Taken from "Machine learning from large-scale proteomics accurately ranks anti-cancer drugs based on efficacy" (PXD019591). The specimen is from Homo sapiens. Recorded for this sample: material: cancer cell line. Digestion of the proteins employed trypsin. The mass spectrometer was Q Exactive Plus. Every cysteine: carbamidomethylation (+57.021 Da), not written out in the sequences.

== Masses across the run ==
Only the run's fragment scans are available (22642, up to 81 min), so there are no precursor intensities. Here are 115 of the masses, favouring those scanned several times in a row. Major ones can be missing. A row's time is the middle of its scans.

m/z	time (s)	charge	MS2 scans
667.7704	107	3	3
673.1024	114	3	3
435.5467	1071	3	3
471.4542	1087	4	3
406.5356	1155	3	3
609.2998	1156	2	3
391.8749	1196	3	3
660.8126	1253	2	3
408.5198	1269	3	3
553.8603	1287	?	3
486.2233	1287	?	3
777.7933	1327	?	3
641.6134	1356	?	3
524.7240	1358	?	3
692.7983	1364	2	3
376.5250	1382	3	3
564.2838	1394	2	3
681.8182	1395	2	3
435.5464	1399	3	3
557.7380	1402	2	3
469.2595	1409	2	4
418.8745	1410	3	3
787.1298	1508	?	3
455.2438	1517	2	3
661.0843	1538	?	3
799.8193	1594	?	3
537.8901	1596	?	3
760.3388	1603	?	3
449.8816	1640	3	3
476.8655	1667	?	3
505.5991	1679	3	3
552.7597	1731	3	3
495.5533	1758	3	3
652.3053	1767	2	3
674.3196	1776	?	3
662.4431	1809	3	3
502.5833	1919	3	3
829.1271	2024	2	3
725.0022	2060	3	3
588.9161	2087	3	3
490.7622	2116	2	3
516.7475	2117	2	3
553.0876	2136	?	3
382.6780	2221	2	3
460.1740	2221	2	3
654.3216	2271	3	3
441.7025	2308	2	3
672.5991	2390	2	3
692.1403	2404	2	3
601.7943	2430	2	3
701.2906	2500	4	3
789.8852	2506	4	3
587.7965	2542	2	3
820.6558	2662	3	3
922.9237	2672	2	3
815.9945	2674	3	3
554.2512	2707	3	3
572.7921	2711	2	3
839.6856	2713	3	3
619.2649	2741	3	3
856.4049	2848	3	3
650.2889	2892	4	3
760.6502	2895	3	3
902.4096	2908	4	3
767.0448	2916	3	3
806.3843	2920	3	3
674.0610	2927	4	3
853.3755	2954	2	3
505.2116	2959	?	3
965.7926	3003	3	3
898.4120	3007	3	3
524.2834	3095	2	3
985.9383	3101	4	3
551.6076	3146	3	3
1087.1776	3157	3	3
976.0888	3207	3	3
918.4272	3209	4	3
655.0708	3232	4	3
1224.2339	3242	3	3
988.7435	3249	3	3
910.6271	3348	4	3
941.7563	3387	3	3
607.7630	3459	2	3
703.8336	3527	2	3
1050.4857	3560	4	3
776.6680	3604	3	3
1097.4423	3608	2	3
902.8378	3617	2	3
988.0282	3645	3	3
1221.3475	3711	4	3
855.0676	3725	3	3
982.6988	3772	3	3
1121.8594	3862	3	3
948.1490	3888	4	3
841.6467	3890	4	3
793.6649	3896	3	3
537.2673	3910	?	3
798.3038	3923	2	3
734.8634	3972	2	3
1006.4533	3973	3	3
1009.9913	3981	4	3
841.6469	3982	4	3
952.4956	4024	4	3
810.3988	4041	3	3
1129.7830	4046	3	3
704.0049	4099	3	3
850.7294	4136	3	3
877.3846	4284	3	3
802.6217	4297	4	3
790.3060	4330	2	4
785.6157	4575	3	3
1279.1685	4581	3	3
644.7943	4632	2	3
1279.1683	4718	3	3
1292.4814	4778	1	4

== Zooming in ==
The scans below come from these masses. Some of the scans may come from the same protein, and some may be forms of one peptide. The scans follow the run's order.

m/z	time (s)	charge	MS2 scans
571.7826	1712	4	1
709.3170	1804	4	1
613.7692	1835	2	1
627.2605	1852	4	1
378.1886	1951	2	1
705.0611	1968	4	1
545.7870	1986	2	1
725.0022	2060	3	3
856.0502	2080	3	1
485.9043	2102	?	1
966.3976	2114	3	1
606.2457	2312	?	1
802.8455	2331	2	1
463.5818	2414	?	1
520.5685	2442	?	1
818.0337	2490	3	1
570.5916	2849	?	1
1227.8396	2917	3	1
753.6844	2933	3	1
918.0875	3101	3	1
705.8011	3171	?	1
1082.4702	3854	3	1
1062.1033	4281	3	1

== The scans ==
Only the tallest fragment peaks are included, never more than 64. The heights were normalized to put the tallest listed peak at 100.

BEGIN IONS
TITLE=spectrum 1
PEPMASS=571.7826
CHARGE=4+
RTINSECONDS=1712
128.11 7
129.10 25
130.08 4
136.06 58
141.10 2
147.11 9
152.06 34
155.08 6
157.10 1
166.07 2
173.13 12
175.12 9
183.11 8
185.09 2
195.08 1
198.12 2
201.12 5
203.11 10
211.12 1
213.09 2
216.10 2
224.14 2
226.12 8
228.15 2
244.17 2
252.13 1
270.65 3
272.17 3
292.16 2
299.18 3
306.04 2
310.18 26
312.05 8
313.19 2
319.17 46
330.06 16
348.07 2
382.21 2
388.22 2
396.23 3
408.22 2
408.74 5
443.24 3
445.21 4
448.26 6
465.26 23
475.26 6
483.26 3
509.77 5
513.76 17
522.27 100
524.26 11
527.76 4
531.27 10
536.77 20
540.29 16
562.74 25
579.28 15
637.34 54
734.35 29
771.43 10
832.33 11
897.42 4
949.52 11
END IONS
Peak identities:
  175.12 y1+ +R
  443.24 y4+ +GPN
  540.29 y5+ +P
  270.65 y5++
  637.34 y6+ +P
  319.17 y6++
  949.52 y9+ +PSK
  475.26 y9++
  201.12 b2+ +VT
  509.77 y10-H3PO4++
  771.43 y15-H3PO4++
  183.11 b2-H2O+
  173.13 a2+
  252.13 int. PPG
  313.19 int. PSK
Peptide: VTENGGSPQGIKS(ph)PSKPPGPNR
How sure: very likely
Runners-up: nothing close
From: Ras-responsive element-binding protein 1 (RREB1, Q92766)

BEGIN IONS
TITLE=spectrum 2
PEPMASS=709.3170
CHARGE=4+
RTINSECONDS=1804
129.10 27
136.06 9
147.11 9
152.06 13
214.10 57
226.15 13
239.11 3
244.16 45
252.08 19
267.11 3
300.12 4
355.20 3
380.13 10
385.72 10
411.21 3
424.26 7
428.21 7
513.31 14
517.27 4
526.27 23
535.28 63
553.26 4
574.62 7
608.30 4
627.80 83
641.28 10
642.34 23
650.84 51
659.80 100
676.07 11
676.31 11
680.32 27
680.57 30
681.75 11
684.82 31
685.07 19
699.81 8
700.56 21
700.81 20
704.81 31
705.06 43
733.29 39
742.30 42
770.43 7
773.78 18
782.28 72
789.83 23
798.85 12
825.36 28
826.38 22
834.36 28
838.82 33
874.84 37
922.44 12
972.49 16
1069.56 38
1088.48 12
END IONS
Peak identities:
  147.11 y1+ +K
  244.16 y2+ +P
  513.31 y5+ +APT
  642.34 y6+ +E
  770.43 y7+ +K
  385.72 y7++
  972.49 y9+ +SD
  1069.56 y10+ +P
  535.28 y10++
  574.62 y16+++
  608.30 y17+++ +T
  1088.48 y20++ +GS(ph)E
  129.10 y1-H2O+
  226.15 y2-H2O+
  424.26 y4-H2O+
  526.27 y10-H2O++
  411.21 b4-H2O+
  641.28 b12-H3PO4++
  681.75 b12-NH3++
  742.30 b14-H3PO4++
  782.28 b14-H2O++
  798.85 b15-H3PO4++
  838.82 b15-H2O++
  834.36 b16-H3PO4++
  874.84 b16-NH3++
  684.82 prec-H3PO4++++
  704.81 prec-H2O++++
  705.06 prec-NH3++++
  239.11 int. TH
  267.11 int. HE
  300.12 int. PSD
  428.21 int. PSDK
  685.07 prec-H3PO4++++ iso1
Peptide: QRGSETGS(ph)ETHESDLAPSDKEAPTPK
How sure: long shot
Runners-up: QRGS(ph)ETGSETHESDLAPSDKEAPTPK (long shot); QRGSETGSET(ph)HESDLAPSDKEAPTPK (long shot); QRGSET(ph)GSETHESDLAPSDKEAPTPK (long shot)
The doubt is over which residue is modified.
From: Protein PRRC2A (PRRC2A, P48634)

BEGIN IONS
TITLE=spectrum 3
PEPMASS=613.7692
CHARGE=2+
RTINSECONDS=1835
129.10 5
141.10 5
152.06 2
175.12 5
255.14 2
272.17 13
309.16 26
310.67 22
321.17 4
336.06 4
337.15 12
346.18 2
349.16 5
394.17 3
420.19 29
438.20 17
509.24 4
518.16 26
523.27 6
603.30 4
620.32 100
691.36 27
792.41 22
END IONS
Peak identities:
  175.12 y1+ +R
  272.17 y2+ +P
  523.27 y5+ +GGH
  620.32 y6+ +P
  310.67 y6++
  691.36 y7+ +A
  346.18 y7++
  792.41 y8+ +T
  336.06 b3+ +(pyro)-QGS(ph)
  255.14 y2-NH3+
  603.30 y6-NH3+
  337.15 b4-H3PO4+
  438.20 b5-H3PO4+
  518.16 b5-H2O+
  509.24 b6-H3PO4+
Peptide: (pyro)-QGS(ph)VTAPGGHPR
How sure: near certain
Runners-up: nothing close
From: Protein PRRC2A (PRRC2A, P48634)

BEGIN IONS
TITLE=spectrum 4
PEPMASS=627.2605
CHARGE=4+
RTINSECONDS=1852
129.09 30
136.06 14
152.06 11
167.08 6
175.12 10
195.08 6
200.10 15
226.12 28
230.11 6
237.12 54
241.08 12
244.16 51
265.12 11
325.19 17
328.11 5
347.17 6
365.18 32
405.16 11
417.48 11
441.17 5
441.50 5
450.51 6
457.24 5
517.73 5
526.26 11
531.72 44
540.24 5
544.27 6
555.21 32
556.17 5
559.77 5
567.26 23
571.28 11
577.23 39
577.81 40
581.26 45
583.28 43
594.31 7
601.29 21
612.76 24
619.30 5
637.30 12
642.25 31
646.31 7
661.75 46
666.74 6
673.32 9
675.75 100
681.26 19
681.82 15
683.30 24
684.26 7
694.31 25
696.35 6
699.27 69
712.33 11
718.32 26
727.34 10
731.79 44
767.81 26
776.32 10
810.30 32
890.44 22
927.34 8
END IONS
Peak identities:
  244.16 y2+ +PK
  555.21 y5+ +GSS(ph)
  642.25 y6+ +S
  699.27 y7+ +G
  684.26 b11++
  776.32 b13++ +LA
  457.24 y5-H3PO4+
  544.27 y6-H3PO4+
  601.29 y7-H3PO4+
  681.26 y7-H2O+
  810.30 y8-NH3+
  365.18 y8-H3PO4++
  405.16 y8-H2O++
  241.08 b2-NH3+
  328.11 b3-NH3+
  675.75 b11-NH3++
  731.79 b12-H2O++
  727.34 b13-H3PO4++
  767.81 b13-NH3++
  230.11 a2+
  200.10 int. AQ
  226.12 int. PQ
  325.19 int. PQV
  696.35 int. PHHPQV
Peptide: QESCS(ph)PHHPQVLAQQGSGSS(ph)PK
How sure: likely
Runners-up: QESCS(ph)PHHPQVLAQQGSGS(ph)SPK (long shot)
The doubt is over which residue is modified.
From: Zinc finger protein 687 (ZNF687, Q8N1G0)

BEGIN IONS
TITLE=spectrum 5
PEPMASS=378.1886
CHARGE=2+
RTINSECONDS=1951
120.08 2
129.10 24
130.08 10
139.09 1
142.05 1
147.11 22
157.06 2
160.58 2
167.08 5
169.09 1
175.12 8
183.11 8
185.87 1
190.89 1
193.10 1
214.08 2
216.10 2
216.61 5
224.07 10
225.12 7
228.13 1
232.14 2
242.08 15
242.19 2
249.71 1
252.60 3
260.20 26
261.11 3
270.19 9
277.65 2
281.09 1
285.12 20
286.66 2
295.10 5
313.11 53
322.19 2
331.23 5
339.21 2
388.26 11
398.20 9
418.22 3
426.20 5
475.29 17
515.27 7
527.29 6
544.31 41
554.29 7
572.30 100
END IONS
Peak identities:
  147.11 y1+ +K
  260.20 y2+ +L
  331.23 y3+ +A
  388.26 y4+ +G
  475.29 y5+ +S
  281.09 b2+ +LS(ph)
  129.10 y1-H2O+
  130.08 y1-NH3+
  242.19 y2-H2O+
  544.31 y6-H3PO4+
  183.11 b2-H3PO4+
  398.20 b5-H3PO4+
  216.10 int. SGA
Peptide: LS(ph)SGALK
How sure: near certain
Runners-up: nothing close
From: DNA-binding protein RFX5 (RFX5, P48382)

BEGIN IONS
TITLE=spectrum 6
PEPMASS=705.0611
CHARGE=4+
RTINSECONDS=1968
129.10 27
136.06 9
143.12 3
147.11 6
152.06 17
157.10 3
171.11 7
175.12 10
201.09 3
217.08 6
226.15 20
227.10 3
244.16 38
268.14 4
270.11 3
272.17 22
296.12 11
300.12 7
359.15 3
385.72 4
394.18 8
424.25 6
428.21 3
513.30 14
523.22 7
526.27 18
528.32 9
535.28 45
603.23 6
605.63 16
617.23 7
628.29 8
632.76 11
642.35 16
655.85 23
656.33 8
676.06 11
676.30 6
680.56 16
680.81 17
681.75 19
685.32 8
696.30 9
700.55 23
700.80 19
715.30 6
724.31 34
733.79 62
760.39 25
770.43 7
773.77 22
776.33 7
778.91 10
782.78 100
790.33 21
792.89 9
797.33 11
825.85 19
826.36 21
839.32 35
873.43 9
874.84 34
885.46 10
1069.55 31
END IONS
Peak identities:
  147.11 y1+ +K
  244.16 y2+ +P
  513.30 y5+ +APT
  642.35 y6+ +E
  770.43 y7+ +K
  385.72 y7++
  885.46 y8+ +D
  1069.55 y10+ +PS
  535.28 y10++
  792.89 y15++
  268.14 b2+ +(pyro)-QR
  617.23 b11++
  681.75 b12++ +E
  782.78 b14++ +SD
  839.32 b15++ +L
  874.84 b16++ +A
  129.10 y1-H2O+
  424.25 y4-H2O+
  526.27 y10-H2O++
  394.18 b4-H3PO4+
  523.22 b5-H3PO4+
  632.76 b12-H3PO4++
  733.79 b14-H3PO4++
  773.77 b14-H2O++
  790.33 b15-H3PO4++
  825.85 b16-H3PO4++
  680.56 prec-H3PO4++++
  700.55 prec-H2O++++
  700.80 prec-NH3++++
  201.09 int. EA
  217.08 int. SE
  300.12 int. PSD
  428.21 int. PSDK
  628.29 int. PSDKEA
  680.81 prec-H3PO4++++ iso1
Peptide: (pyro)-QRGS(ph)ETGSETHESDLAPSDKEAPTPK
How sure: likely
Runners-up: (pyro)-QRGSETGS(ph)ETHESDLAPSDKEAPTPK (long shot); (pyro)-QRGSETGSET(ph)HESDLAPSDKEAPTPK (long shot); (pyro)-QRGSET(ph)GSETHESDLAPSDKEAPTPK (long shot)
The doubt is over which residue is modified.
From: Protein PRRC2A (PRRC2A, P48634)

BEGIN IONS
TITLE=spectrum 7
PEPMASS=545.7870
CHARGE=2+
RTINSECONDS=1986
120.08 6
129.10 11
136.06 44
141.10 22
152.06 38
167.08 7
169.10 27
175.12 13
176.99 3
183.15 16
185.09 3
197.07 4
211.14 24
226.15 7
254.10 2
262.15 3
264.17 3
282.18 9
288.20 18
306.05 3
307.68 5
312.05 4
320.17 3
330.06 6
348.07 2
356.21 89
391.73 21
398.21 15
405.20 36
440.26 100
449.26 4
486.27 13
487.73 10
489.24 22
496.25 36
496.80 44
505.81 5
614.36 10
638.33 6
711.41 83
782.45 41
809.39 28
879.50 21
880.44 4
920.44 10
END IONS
Peak identities:
  175.12 y1+ +R
  288.20 y2+ +L
  809.39 y6+
  405.20 y6++
  489.24 y8++ +PA
  211.14 b2+ +IP
  282.18 b3+ +A
  486.27 y4-H3PO4+
  614.36 y5-H3PO4+
  307.68 y5-H3PO4++
  711.41 y6-H3PO4+
  356.21 y6-H3PO4++
  782.45 y7-H3PO4+
  391.73 y7-H3PO4++
  879.50 y8-H3PO4+
  440.26 y8-H3PO4++
  264.17 b3-H2O+
  183.15 a2+
  141.10 int. PA-CO
  169.10 int. PA
  226.15 int. PK
Peptide: IPAPKES(ph)LR
How sure: near certain
Runners-up: nothing close
From: Kinesin-like protein KIF2C (KIF2C, Q99661)

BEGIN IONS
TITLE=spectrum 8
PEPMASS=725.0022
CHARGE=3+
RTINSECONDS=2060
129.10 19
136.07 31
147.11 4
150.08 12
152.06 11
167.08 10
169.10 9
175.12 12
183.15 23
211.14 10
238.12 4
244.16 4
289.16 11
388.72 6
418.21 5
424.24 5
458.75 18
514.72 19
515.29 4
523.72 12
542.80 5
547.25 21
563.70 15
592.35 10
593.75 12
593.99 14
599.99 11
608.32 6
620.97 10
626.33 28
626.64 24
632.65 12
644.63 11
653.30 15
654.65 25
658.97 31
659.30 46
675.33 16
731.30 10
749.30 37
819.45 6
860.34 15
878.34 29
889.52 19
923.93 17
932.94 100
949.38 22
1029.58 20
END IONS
Peak identities:
  175.12 y1+ +R
  289.16 y2+ +N
  418.21 y3+ +E
  547.25 y4+ +E
  749.30 y6+ +SD
  878.34 y7+ +E
  949.38 y8+ +A
  523.72 y9++ +P
  211.14 b2+ +LP
  592.35 b5+ +PRQ
  889.52 b8+ +PTV
  731.30 y6-H2O+
  860.34 y7-H2O+
  514.72 y9-H2O++
  593.75 y11-H3PO4++
  932.94 y17-H3PO4++
  1029.58 b10-H3PO4+
  515.29 b10-H3PO4++
  183.15 a2+
  169.10 int. PA
Peptide: LPPRQPTVAS(ph)PAESDEENR
How sure: near certain
Runners-up: nothing close
From: DNA-binding protein SATB1 (SATB1, Q01826)

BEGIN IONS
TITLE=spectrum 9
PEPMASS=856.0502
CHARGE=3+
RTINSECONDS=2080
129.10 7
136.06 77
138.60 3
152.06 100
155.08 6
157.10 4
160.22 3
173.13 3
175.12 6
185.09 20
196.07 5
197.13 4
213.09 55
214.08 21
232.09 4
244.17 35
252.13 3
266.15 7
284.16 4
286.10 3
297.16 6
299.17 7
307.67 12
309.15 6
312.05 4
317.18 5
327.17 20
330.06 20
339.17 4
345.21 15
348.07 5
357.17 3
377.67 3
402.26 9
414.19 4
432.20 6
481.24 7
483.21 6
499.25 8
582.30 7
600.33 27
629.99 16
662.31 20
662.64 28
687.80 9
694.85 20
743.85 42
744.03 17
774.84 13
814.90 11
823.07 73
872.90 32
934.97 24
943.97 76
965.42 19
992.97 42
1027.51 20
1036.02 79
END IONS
Peak identities:
  244.17 y2+ +PK
  345.21 y3+ +T
  600.33 y6+ +PAS
  687.80 y13++
  774.84 y15++ +SS
  872.90 y17++ +PV
  232.09 b3+ +GSS
  432.20 b5+ +LS
  129.10 y1-H2O+
  214.08 b3-H2O+
  327.17 b4-H2O+
  414.19 b5-H2O+
Peptide: GSSLSSESSPVSSPATNHSS(ph)PASTPK
How sure: toss-up
Runners-up: GSSLSSESSPVSSPATNHS(ph)SPASTPK (long shot)
The doubt is over which residue is modified.
From: Genetic suppressor element 1 (GSE1, Q14687)

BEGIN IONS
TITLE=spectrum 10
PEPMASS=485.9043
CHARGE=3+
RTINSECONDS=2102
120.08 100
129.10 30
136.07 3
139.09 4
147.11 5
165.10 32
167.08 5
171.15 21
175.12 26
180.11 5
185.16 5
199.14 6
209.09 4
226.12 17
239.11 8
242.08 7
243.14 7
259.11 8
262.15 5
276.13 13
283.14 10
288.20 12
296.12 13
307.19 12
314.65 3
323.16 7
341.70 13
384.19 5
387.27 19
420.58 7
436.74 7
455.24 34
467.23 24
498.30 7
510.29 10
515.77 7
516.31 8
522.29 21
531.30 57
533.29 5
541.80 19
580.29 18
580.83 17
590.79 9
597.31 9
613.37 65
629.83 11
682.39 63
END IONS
Peak identities:
  175.12 y1+ +R
  288.20 y2+ +L
  387.27 y3+ +V
  516.31 y4+ +E
  613.37 y5+ +P
  307.19 y5++
  590.79 y10++
  276.13 b2+ +FQ
  498.30 y4-H2O+
  682.39 y6-H3PO4+
  341.70 y6-H3PO4++
  541.80 y10-H3PO4++
  259.11 b2-NH3+
  243.14 int. NK
  120.08 immonium F
Peptide: FQTGNKS(ph)PEVLR
How sure: near certain
Runners-up: nothing close
From: Chloride channel CLIC-like protein 1 (CLCC1, Q96S66)

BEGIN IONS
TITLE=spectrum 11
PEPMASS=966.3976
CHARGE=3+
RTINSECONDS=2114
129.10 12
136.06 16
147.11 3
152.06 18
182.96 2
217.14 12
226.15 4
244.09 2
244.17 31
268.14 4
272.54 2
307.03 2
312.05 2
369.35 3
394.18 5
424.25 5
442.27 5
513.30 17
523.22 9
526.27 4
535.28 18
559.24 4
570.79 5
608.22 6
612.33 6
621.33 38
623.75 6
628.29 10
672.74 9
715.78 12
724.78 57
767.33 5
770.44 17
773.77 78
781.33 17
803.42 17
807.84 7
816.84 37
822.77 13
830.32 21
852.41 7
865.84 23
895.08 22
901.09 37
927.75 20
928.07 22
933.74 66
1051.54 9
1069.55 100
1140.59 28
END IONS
Peak identities:
  147.11 y1+ +K
  244.17 y2+ +P
  442.27 y4+ +PT
  513.30 y5+ +A
  770.44 y7+ +KE
  1069.55 y10+ +PSD
  535.28 y10++
  1140.59 y11+ +A
  268.14 b2+ +(pyro)-QR
  822.77 b14++
  129.10 y1-H2O+
  226.15 y2-H2O+
  424.25 y4-H2O+
  1051.54 y10-H2O+
  526.27 y10-H2O++
  852.41 y16-H2O++
  394.18 b4-H3PO4+
  523.22 b5-H3PO4+
  608.22 b11-H3PO4++
  672.74 b12-H3PO4++
  773.77 b14-H3PO4++
  830.32 b15-H3PO4++
  865.84 b16-H3PO4++
  933.74 prec-H3PO4+++
Peptide: (pyro)-QRGS(ph)ETGS(ph)ETHESDLAPSDKEAPTPK
How sure: long shot
Runners-up: (pyro)-QRGS(ph)ETGSET(ph)HESDLAPSDKEAPTPK (long shot); (pyro)-QRGS(ph)ET(ph)GSETHESDLAPSDKEAPTPK (long shot); (pyro)-QRGSETGS(ph)ET(ph)HESDLAPSDKEAPTPK (long shot)
The doubt is over which residue is modified.
From: Protein PRRC2A (PRRC2A, P48634)

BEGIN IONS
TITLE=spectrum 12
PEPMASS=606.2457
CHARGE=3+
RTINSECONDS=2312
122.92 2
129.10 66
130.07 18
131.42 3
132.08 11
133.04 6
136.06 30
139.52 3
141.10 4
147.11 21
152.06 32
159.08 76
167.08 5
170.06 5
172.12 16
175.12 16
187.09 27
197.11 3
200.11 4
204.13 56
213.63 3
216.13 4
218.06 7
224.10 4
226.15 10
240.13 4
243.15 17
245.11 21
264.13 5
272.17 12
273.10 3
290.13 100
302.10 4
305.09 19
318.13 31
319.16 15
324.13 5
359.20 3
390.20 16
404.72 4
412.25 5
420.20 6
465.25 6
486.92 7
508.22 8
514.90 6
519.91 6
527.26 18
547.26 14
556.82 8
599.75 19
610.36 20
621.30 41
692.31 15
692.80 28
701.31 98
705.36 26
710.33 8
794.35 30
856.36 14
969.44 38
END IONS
Peak identities:
  147.11 y1+ +K
  204.13 y2+ +G
  319.16 y3+ +D
  390.20 y4+ +A
  527.26 y5+ +H
  264.13 y5++
  318.13 b2+ +MW
  129.10 y1-H2O+
  187.09 y4-NH3++
  856.36 y8-H3PO4+
  969.44 y9-H3PO4+
  621.30 y12-H3PO4++
  701.31 y13-H3PO4++
  794.35 y14-H3PO4++
  290.13 a2+
  216.13 int. SK
  218.06 int. CG
  305.09 int. CGS
  324.13 int. HAD
  133.04 immonium C(cam)
Peptide: MWCGSKLS(ph)MEHADGK
How sure: near certain
Runners-up: nothing close
From: Insulin receptor substrate 2 (IRS2, Q9Y4H2)

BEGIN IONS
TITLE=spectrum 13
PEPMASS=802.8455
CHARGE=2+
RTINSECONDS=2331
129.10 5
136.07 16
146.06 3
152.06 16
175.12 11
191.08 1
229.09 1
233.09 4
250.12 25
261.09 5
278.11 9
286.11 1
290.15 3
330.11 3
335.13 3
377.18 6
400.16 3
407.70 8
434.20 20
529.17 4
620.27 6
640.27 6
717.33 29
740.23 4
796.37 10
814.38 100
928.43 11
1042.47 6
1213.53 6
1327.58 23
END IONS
Peak identities:
  175.12 y1+ +R
  290.15 y2+ +D
  377.18 y3+ +S
  434.20 y4+ +G
  620.27 y5+ +W
  717.33 y6+ +P
  814.38 y7+ +P
  407.70 y7++
  928.43 y8+ +N
  1042.47 y9+ +N
  1213.53 y11+ +GN
  1327.58 y13+ +GG
  278.11 b2+ +NY
  335.13 b3+ +G
  796.37 y7-H2O+
  261.09 b2-NH3+
  250.12 a2+
  229.09 int. NN
  286.11 int. GNN
  400.16 int. GNNN
  640.27 int. PPWGSD
Peptide: NYGGGNNNPPWGSDR
How sure: near certain
Runners-up: nothing close
From: Chromodomain-helicase-DNA-binding protein 2 (CHD2, O14647)

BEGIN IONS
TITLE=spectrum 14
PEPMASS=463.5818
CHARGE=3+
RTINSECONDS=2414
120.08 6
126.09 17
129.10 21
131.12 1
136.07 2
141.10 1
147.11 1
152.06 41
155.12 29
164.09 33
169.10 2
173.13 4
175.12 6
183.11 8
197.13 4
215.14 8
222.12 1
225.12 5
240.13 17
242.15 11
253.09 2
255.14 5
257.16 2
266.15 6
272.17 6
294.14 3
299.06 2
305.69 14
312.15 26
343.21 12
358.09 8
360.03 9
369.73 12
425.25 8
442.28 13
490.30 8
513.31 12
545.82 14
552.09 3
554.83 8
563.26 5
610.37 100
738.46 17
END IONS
Peak identities:
  175.12 y1+ +R
  272.17 y2+ +P
  343.21 y3+ +A
  442.28 y4+ +V
  513.31 y5+ +A
  257.16 y5++
  610.37 y6+ +P
  305.69 y6++
  738.46 y7+ +K
  369.73 y7++
  490.30 y9++ +IQ
  554.83 y10++ +E
  255.14 y2-NH3+
  425.25 y4-NH3+
  545.82 y10-H2O++
  183.11 b2-H3PO4+
  312.15 b3-H3PO4+
  253.09 a2+
  141.10 int. PA-CO
  169.10 int. PA
  242.15 int. IQ
Peptide: S(ph)LEIQKPAVAPR
How sure: near certain
Runners-up: nothing close
From: Protein PRRC2A (PRRC2A, P48634)

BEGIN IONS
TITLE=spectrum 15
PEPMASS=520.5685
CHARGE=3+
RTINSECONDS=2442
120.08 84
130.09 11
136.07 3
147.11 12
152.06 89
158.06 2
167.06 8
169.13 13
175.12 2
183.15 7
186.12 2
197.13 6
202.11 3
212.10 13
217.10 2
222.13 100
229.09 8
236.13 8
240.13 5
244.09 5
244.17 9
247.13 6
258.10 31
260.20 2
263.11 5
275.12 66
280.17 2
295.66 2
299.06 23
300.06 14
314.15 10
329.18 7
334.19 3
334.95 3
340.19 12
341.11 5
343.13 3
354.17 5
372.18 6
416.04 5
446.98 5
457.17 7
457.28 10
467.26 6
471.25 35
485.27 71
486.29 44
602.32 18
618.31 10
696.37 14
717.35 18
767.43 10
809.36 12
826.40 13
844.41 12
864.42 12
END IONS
Peak identities:
  147.11 y1+ +K
  486.29 y4+ +PLE
  275.12 b2+ +HH
  471.25 b4+ +PV
  236.13 b4++
  618.31 b5+ +F
  130.09 y1-NH3+
  844.41 y8-H3PO4+
  354.17 b3-H2O+
  247.13 a2+
  334.19 int. HPV
  340.19 int. PLE
  120.08 immonium F
Peptide: HHPVFSS(ph)SDPLEK
How sure: long shot
Runners-up: HHPVFSSS(ph)DPLEK (long shot); HHPVFS(ph)SSDPLEK (long shot)
The doubt is over which residue is modified.
From: Inactive tyrosine-protein kinase PRAG1 (PRAG1, Q86YV5)
Looks chimeric with: KGEGLPNFDNNNIK (3+), giving b2+ 186.12, y2+ 260.20, b4+ 372.18, b5+ 485.27, y5+ 602.32, b7+ 696.37, y6+ 717.35, y7+ 864.42

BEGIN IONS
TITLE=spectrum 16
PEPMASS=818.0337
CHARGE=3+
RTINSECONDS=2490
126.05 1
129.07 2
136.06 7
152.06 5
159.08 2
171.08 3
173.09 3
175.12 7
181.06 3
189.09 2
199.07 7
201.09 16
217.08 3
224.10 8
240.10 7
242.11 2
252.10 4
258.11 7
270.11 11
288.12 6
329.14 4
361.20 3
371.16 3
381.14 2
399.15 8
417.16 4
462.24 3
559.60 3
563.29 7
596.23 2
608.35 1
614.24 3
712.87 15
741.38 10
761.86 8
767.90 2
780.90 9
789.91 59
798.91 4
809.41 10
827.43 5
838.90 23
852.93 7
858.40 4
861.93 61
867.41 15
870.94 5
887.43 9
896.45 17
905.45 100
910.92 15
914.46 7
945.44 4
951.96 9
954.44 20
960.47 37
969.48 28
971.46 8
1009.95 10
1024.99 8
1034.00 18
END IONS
Peak identities:
  175.12 y1+ +R
  361.20 y2+ +W
  462.24 y3+ +T
  563.29 y4+ +T
  761.86 y12++
  838.90 y14++ +PG
  867.41 y15++ +G
  910.92 y16++ +S
  954.44 y17++ +S
  217.08 b2+ +ES
  288.12 b3+ +A
  417.16 b4+ +E
  971.46 y8-H3PO4+
  712.87 y12-H3PO4++
  741.38 y13-H3PO4++
  789.91 y14-H3PO4++
  858.40 y15-H2O++
  861.93 y16-H3PO4++
  905.45 y17-H3PO4++
  945.44 y17-H2O++
  969.48 y18-H3PO4++
  1009.95 y18-NH3++
  1034.00 y19-H3PO4++
  199.07 b2-H2O+
  270.11 b3-H2O+
  399.15 b4-H2O+
  614.24 b6-H2O+
  189.09 a2+
  173.09 int. AE-CO
  201.09 int. AE
  224.10 int. SGP-H2O
  240.10 int. EQ-H2O
  242.11 int. SGP
  258.11 int. EQ
  329.14 int. AEQ
  608.35 int. PGPSLR
Peptide: ESAEQSSGPGPSLRPQNS(ph)TTWR
How sure: very likely
Runners-up: ESAEQSSGPGPS(ph)LRPQNSTTWR (long shot)
The doubt is over which residue is modified.
From: Protein PRRC2A (PRRC2A, P48634)

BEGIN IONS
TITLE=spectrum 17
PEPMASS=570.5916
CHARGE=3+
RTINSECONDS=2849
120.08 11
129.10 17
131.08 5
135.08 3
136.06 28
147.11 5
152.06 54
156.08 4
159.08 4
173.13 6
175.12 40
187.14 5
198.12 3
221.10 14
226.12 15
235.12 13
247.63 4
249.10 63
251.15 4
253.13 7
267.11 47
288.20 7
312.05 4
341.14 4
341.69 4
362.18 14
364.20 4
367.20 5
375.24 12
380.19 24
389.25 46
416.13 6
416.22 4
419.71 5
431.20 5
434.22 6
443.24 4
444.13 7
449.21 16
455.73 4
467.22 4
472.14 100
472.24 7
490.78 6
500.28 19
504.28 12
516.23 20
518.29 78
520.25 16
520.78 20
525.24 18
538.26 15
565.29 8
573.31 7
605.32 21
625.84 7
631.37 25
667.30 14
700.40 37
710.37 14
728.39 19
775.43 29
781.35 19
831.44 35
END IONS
Peak identities:
  175.12 y1+ +R
  288.20 y2+ +L
  389.25 y3+ +T
  518.29 y4+ +E
  631.37 y5+ +L
  267.11 b2+ +EH
  380.19 b3+ +I
  467.22 b4+ +S
  538.26 b5+ +A
  667.30 b6+ +E
  781.35 b7+ +N
  500.28 y4-H2O+
  700.40 y6-H3PO4+
  831.44 y7-H3PO4+
  416.22 y7-H3PO4++
  249.10 b2-H2O+
  362.18 b3-H2O+
  449.21 b4-H2O+
  520.25 b5-H2O+
  131.08 int. SA-CO
  159.08 int. SA
  251.15 int. HI
Peptide: EHISAENMS(ph)LETLR
How sure: near certain
Runners-up: nothing close
From: DNA repair protein XRCC4 (XRCC4, Q13426)

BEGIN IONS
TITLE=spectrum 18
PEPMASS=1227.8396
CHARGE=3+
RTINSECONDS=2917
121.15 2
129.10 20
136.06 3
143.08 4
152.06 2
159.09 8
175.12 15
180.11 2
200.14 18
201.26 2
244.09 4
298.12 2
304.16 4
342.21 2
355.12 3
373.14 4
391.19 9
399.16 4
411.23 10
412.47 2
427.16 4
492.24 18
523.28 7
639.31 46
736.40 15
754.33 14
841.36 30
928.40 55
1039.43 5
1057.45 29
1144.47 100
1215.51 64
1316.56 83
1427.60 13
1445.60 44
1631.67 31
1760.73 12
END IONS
Peak identities:
  175.12 y1+ +R
  304.16 y2+ +E
  391.19 y3+ +S
  492.24 y4+ +T
  639.31 y5+ +F
  754.33 y6+ +D
  841.36 y7+ +S
  928.40 y8+ +S
  1057.45 y9+ +E
  1144.47 y10+ +S
  1215.51 y11+ +A
  1316.56 y12+ +T
  1445.60 y13+ +E
  1631.67 y14+ +W
  1760.73 y15+ +E
  143.08 b2+ +AA
  342.21 b4+ +AK
  1039.43 y9-H2O+
  1427.60 y13-H2O+
  411.23 b5-H3PO4+
  736.40 b8-H3PO4+
  200.14 int. AK
  244.09 int. DQ
  355.12 int. NEE-H2O
  373.14 int. NEE
  159.09 immonium W
Peptide: AAAKS(ph)PDLSNQNSDQANEEWETASESSDFTSER
How sure: very likely
Runners-up: nothing close
From: Protein PRRC2A (PRRC2A, P48634)

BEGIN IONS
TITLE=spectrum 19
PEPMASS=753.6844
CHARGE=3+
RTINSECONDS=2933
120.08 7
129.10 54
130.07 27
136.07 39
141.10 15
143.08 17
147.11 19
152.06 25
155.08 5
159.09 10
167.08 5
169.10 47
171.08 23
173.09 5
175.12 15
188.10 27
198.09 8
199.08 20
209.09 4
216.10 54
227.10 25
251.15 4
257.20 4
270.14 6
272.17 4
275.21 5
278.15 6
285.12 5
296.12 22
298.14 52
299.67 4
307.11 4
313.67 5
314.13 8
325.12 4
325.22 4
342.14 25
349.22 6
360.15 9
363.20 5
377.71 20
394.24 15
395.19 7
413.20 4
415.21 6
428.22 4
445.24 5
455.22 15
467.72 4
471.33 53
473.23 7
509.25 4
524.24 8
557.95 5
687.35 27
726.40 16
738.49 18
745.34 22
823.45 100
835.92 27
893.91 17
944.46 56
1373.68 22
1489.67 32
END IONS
Peak identities:
  147.11 y1+ +K
  278.15 y2+ +M
  415.21 y3+ +H
  726.40 y6+ +PTL
  823.45 y7+ +P
  1489.67 y13+
  745.34 y13++
  893.91 y16++ +PAE
  216.10 b2+ +NT
  360.15 b4+ +SG
  473.23 b5+ +L
  129.10 y1-H2O+
  198.09 b2-H2O+
  285.12 b3-H2O+
  342.14 b4-H2O+
  455.22 b5-H2O+
  188.10 a2+
  445.24 a5+
  296.12 int. PES-H2O
  298.14 int. PAE
  314.13 int. PES
  395.19 int. PAEP
  413.20 int. PESV
  524.24 int. PAEPE
Peptide: NTSGLPAEPESVSS(ph)PPTLHMK
How sure: toss-up
Runners-up: NTSGLPAEPESVS(ph)SPPTLHMK (long shot); NTSGLPAEPES(ph)VSSPPTLHMK (long shot)
The doubt is over which residue is modified.
From: MAX gene-associated protein (MGA, Q8IWI9)

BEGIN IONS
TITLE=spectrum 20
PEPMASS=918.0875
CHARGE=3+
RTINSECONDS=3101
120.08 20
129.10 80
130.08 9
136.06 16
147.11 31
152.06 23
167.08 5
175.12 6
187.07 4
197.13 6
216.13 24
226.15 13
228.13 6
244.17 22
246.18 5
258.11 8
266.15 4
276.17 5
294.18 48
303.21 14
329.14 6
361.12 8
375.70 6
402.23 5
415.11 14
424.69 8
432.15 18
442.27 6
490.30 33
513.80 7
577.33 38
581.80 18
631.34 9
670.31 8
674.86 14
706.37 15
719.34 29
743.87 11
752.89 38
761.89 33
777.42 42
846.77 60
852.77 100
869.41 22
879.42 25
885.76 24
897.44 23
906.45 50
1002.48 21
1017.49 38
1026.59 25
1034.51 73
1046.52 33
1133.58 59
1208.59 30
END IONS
Peak identities:
  147.11 y1+ +K
  294.18 y2+ +F
  197.13 y3++ +V
  490.30 y4+ +P
  577.33 y5+ +S
  706.37 y6+ +E
  777.42 y7+ +A
  906.45 y8+ +E
  1034.51 y9+ +Q
  1133.58 y10+ +V
  631.34 y11++ +K
  674.86 y12++ +S
  879.42 y15++ +ES(ph)L
  187.07 b2+ +EG
  258.11 b3+ +A
  129.10 y1-H2O+
  276.17 y2-H2O+
  1017.49 y9-NH3+
  897.44 b9-H3PO4+
  216.13 int. SK
  228.13 int. VQ
  329.14 int. QEA
  120.08 immonium F
Peptide: EGALS(ph)RVSDES(ph)LSKVQEAESPVFK
How sure: likely
Runners-up: EGALSRVS(ph)DES(ph)LSKVQEAESPVFK (long shot); EGALS(ph)RVSDESLS(ph)KVQEAESPVFK (long shot)
The doubt is over which residue is modified.
From: Sodium-dependent phosphate transporter 2 (SLC20A2, Q08357)

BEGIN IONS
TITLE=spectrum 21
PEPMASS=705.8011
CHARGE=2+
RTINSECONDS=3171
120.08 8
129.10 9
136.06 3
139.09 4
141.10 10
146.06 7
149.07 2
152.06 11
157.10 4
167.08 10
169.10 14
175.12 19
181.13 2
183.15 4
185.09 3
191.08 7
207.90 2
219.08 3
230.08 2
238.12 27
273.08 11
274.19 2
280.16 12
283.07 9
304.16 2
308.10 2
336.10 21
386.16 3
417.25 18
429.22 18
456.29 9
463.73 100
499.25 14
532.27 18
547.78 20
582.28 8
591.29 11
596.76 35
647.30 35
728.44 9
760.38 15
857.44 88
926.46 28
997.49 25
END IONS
Peak identities:
  175.12 y1+ +R
  304.16 y2+ +E
  417.25 y3+ +I
  532.27 y4+ +D
  647.30 y5+ +D
  760.38 y6+ +I
  857.44 y7+ +P
  429.22 y7++
  596.76 y10++ +PAS(ph)
  219.08 b2+ +MS
  926.46 y8-H3PO4+
  463.73 y8-H3PO4++
  997.49 y9-H3PO4+
  499.25 y9-H3PO4++
  547.78 y10-H3PO4++
  591.29 y11-H3PO4++
  191.08 a2+
  141.10 int. PA-CO
  157.10 int. SP-CO
  167.08 int. SP-H2O
  169.10 int. PA
  185.09 int. SP
  336.10 int. PAS(ph)
Peptide: MSPAS(ph)PIDDIER
How sure: near certain
Runners-up: nothing close
From: ELL-associated factor 2 (EAF2, Q96CJ1)

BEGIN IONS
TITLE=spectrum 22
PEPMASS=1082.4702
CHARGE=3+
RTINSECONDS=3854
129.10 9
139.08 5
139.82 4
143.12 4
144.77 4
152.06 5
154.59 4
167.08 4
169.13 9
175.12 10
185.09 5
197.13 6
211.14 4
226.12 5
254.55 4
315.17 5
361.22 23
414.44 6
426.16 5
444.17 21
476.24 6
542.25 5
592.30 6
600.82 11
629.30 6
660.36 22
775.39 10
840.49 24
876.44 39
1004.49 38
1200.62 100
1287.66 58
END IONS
Peak identities:
  175.12 y1+ +R
  361.22 y3+ +SV
  476.24 y4+ +D
  660.36 y6+ +AL
  775.39 y7+ +D
  876.44 y8+ +T
  1004.49 y9+ +Q
  1200.62 y11+ +PV
  600.82 y11++
  1287.66 y12+ +S
  592.30 y11-NH3++
  444.17 b5-H3PO4+
  167.08 int. SP-H2O
  169.13 int. PV-CO
  185.09 int. SP
  197.13 int. PV
Peptide: SGSET(ph)PDGPLS(ph)PGKMEDISPVQTDALDSVR
How sure: toss-up
Runners-up: SGS(ph)ETPDGPLS(ph)PGKMEDISPVQTDALDSVR (long shot); S(ph)GSETPDGPLS(ph)PGKMEDISPVQTDALDSVR (long shot)
The doubt is over which residue is modified.
From: MAX gene-associated protein (MGA, Q8IWI9)

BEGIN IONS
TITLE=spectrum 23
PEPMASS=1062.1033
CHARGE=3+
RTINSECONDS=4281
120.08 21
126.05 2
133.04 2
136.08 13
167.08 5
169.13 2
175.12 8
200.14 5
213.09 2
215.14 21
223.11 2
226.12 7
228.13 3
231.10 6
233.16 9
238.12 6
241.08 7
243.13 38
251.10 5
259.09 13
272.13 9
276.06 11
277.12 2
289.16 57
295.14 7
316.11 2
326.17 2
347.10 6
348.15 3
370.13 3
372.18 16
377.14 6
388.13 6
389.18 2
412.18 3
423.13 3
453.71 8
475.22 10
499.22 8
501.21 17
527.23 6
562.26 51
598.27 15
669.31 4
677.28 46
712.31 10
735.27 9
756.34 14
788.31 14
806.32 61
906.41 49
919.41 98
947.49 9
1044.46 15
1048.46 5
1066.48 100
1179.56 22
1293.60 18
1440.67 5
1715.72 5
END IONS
Peak identities:
  175.12 y1+ +R
  289.16 y2+ +N
  475.22 y4+ +AD
  238.12 y4++
  562.26 y5+ +S
  677.28 y6+ +D
  806.32 y7+ +E
  919.41 y8+ +L
  1066.48 y9+ +F
  1179.56 y10+ +L
  1293.60 y11+ +N
  1440.67 y12+ +F
  1715.72 y14+ +CD
  243.13 b2+ +LE
  372.18 b3+ +E
  501.21 b4+ +E
  598.27 b5+ +P
  756.34 b7+ +SA
  272.13 y2-NH3+
  788.31 y7-H2O+
  215.14 a2+
  200.14 int. NL-CO
  226.12 int. PQ
  228.13 int. NL
  231.10 int. EE-CO
  241.08 int. EE-H2O
  259.09 int. EE
  276.06 int. CD
  347.10 int. ACD
  377.14 int. DFN
  388.13 int. EEE
  389.18 int. PQY
  423.13 int. CDF
  735.27 int. PQYACD
  120.08 immonium F
  133.04 immonium C(cam)
  136.08 immonium Y
Peptide: LEEEPSASS(ph)PQYACDFNLFLEDSADNR
How sure: likely
Runners-up: LEEEPSAS(ph)SPQYACDFNLFLEDSADNR (long shot); LEEEPSASSPQY(ph)ACDFNLFLEDSADNR (long shot)
The doubt is over which residue is modified.
From: DNA excision repair protein ERCC-6-like (ERCC6L, Q2NKX8)

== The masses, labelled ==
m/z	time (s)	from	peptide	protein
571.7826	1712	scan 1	VTENGGSPQGIKS(ph)PSKPPGPNR	RREB1
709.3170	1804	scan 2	QRGSETGS(ph)ETHESDLAPSDKEAPTPK (site uncertain)	PRRC2A
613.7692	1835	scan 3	(pyro)-QGS(ph)VTAPGGHPR	PRRC2A
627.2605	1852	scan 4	QESCS(ph)PHHPQVLAQQGSGSS(ph)PK (site uncertain)	ZNF687
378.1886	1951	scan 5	LS(ph)SGALK	RFX5
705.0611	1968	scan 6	(pyro)-QRGS(ph)ETGSETHESDLAPSDKEAPTPK (site uncertain)	PRRC2A
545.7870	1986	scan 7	IPAPKES(ph)LR	KIF2C
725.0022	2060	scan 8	LPPRQPTVAS(ph)PAESDEENR	SATB1
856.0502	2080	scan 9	GSSLSSESSPVSSPATNHSS(ph)PASTPK (site uncertain)	GSE1
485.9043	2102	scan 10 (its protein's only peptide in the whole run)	FQTGNKS(ph)PEVLR	CLCC1 (rests on one peptide)
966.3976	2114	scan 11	(pyro)-QRGS(ph)ETGS(ph)ETHESDLAPSDKEAPTPK (site uncertain)	PRRC2A
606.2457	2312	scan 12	MWCGSKLS(ph)MEHADGK	IRS2
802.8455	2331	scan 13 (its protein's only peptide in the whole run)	NYGGGNNNPPWGSDR	CHD2 (rests on one peptide)
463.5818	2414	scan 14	S(ph)LEIQKPAVAPR	PRRC2A
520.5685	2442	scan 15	HHPVFSS(ph)SDPLEK (site uncertain)	PRAG1
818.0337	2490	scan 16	ESAEQSSGPGPSLRPQNS(ph)TTWR (site uncertain)	PRRC2A
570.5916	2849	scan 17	EHISAENMS(ph)LETLR	XRCC4
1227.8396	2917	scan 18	AAAKS(ph)PDLSNQNSDQANEEWETASESSDFTSER	PRRC2A
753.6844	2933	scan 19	NTSGLPAEPESVSS(ph)PPTLHMK (site uncertain)	MGA
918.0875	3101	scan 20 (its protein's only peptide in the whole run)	EGALS(ph)RVSDES(ph)LSKVQEAESPVFK (site uncertain)	SLC20A2 (rests on one peptide)
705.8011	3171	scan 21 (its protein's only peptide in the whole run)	MSPAS(ph)PIDDIER	EAF2 (rests on one peptide)
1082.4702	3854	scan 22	SGSET(ph)PDGPLS(ph)PGKMEDISPVQTDALDSVR (site uncertain)	MGA
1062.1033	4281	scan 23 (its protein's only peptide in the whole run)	LEEEPSASS(ph)PQYACDFNLFLEDSADNR (site uncertain)	ERCC6L (rests on one peptide)

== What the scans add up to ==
- Scans 2, 3, 6, 11, 14, 16 and 18: 5 peptides of Protein PRRC2A (PRRC2A, P48634). These scans cover residues 30-41, 187-208, 1103-1128, 1302-1334 and 1487-1498 of its 2157 residues.
- Scans 19 and 22: 2 peptides of MAX gene-associated protein (MGA, Q8IWI9). These scans cover residues 1412-1441 and 2950-2970 of its 3065 residues.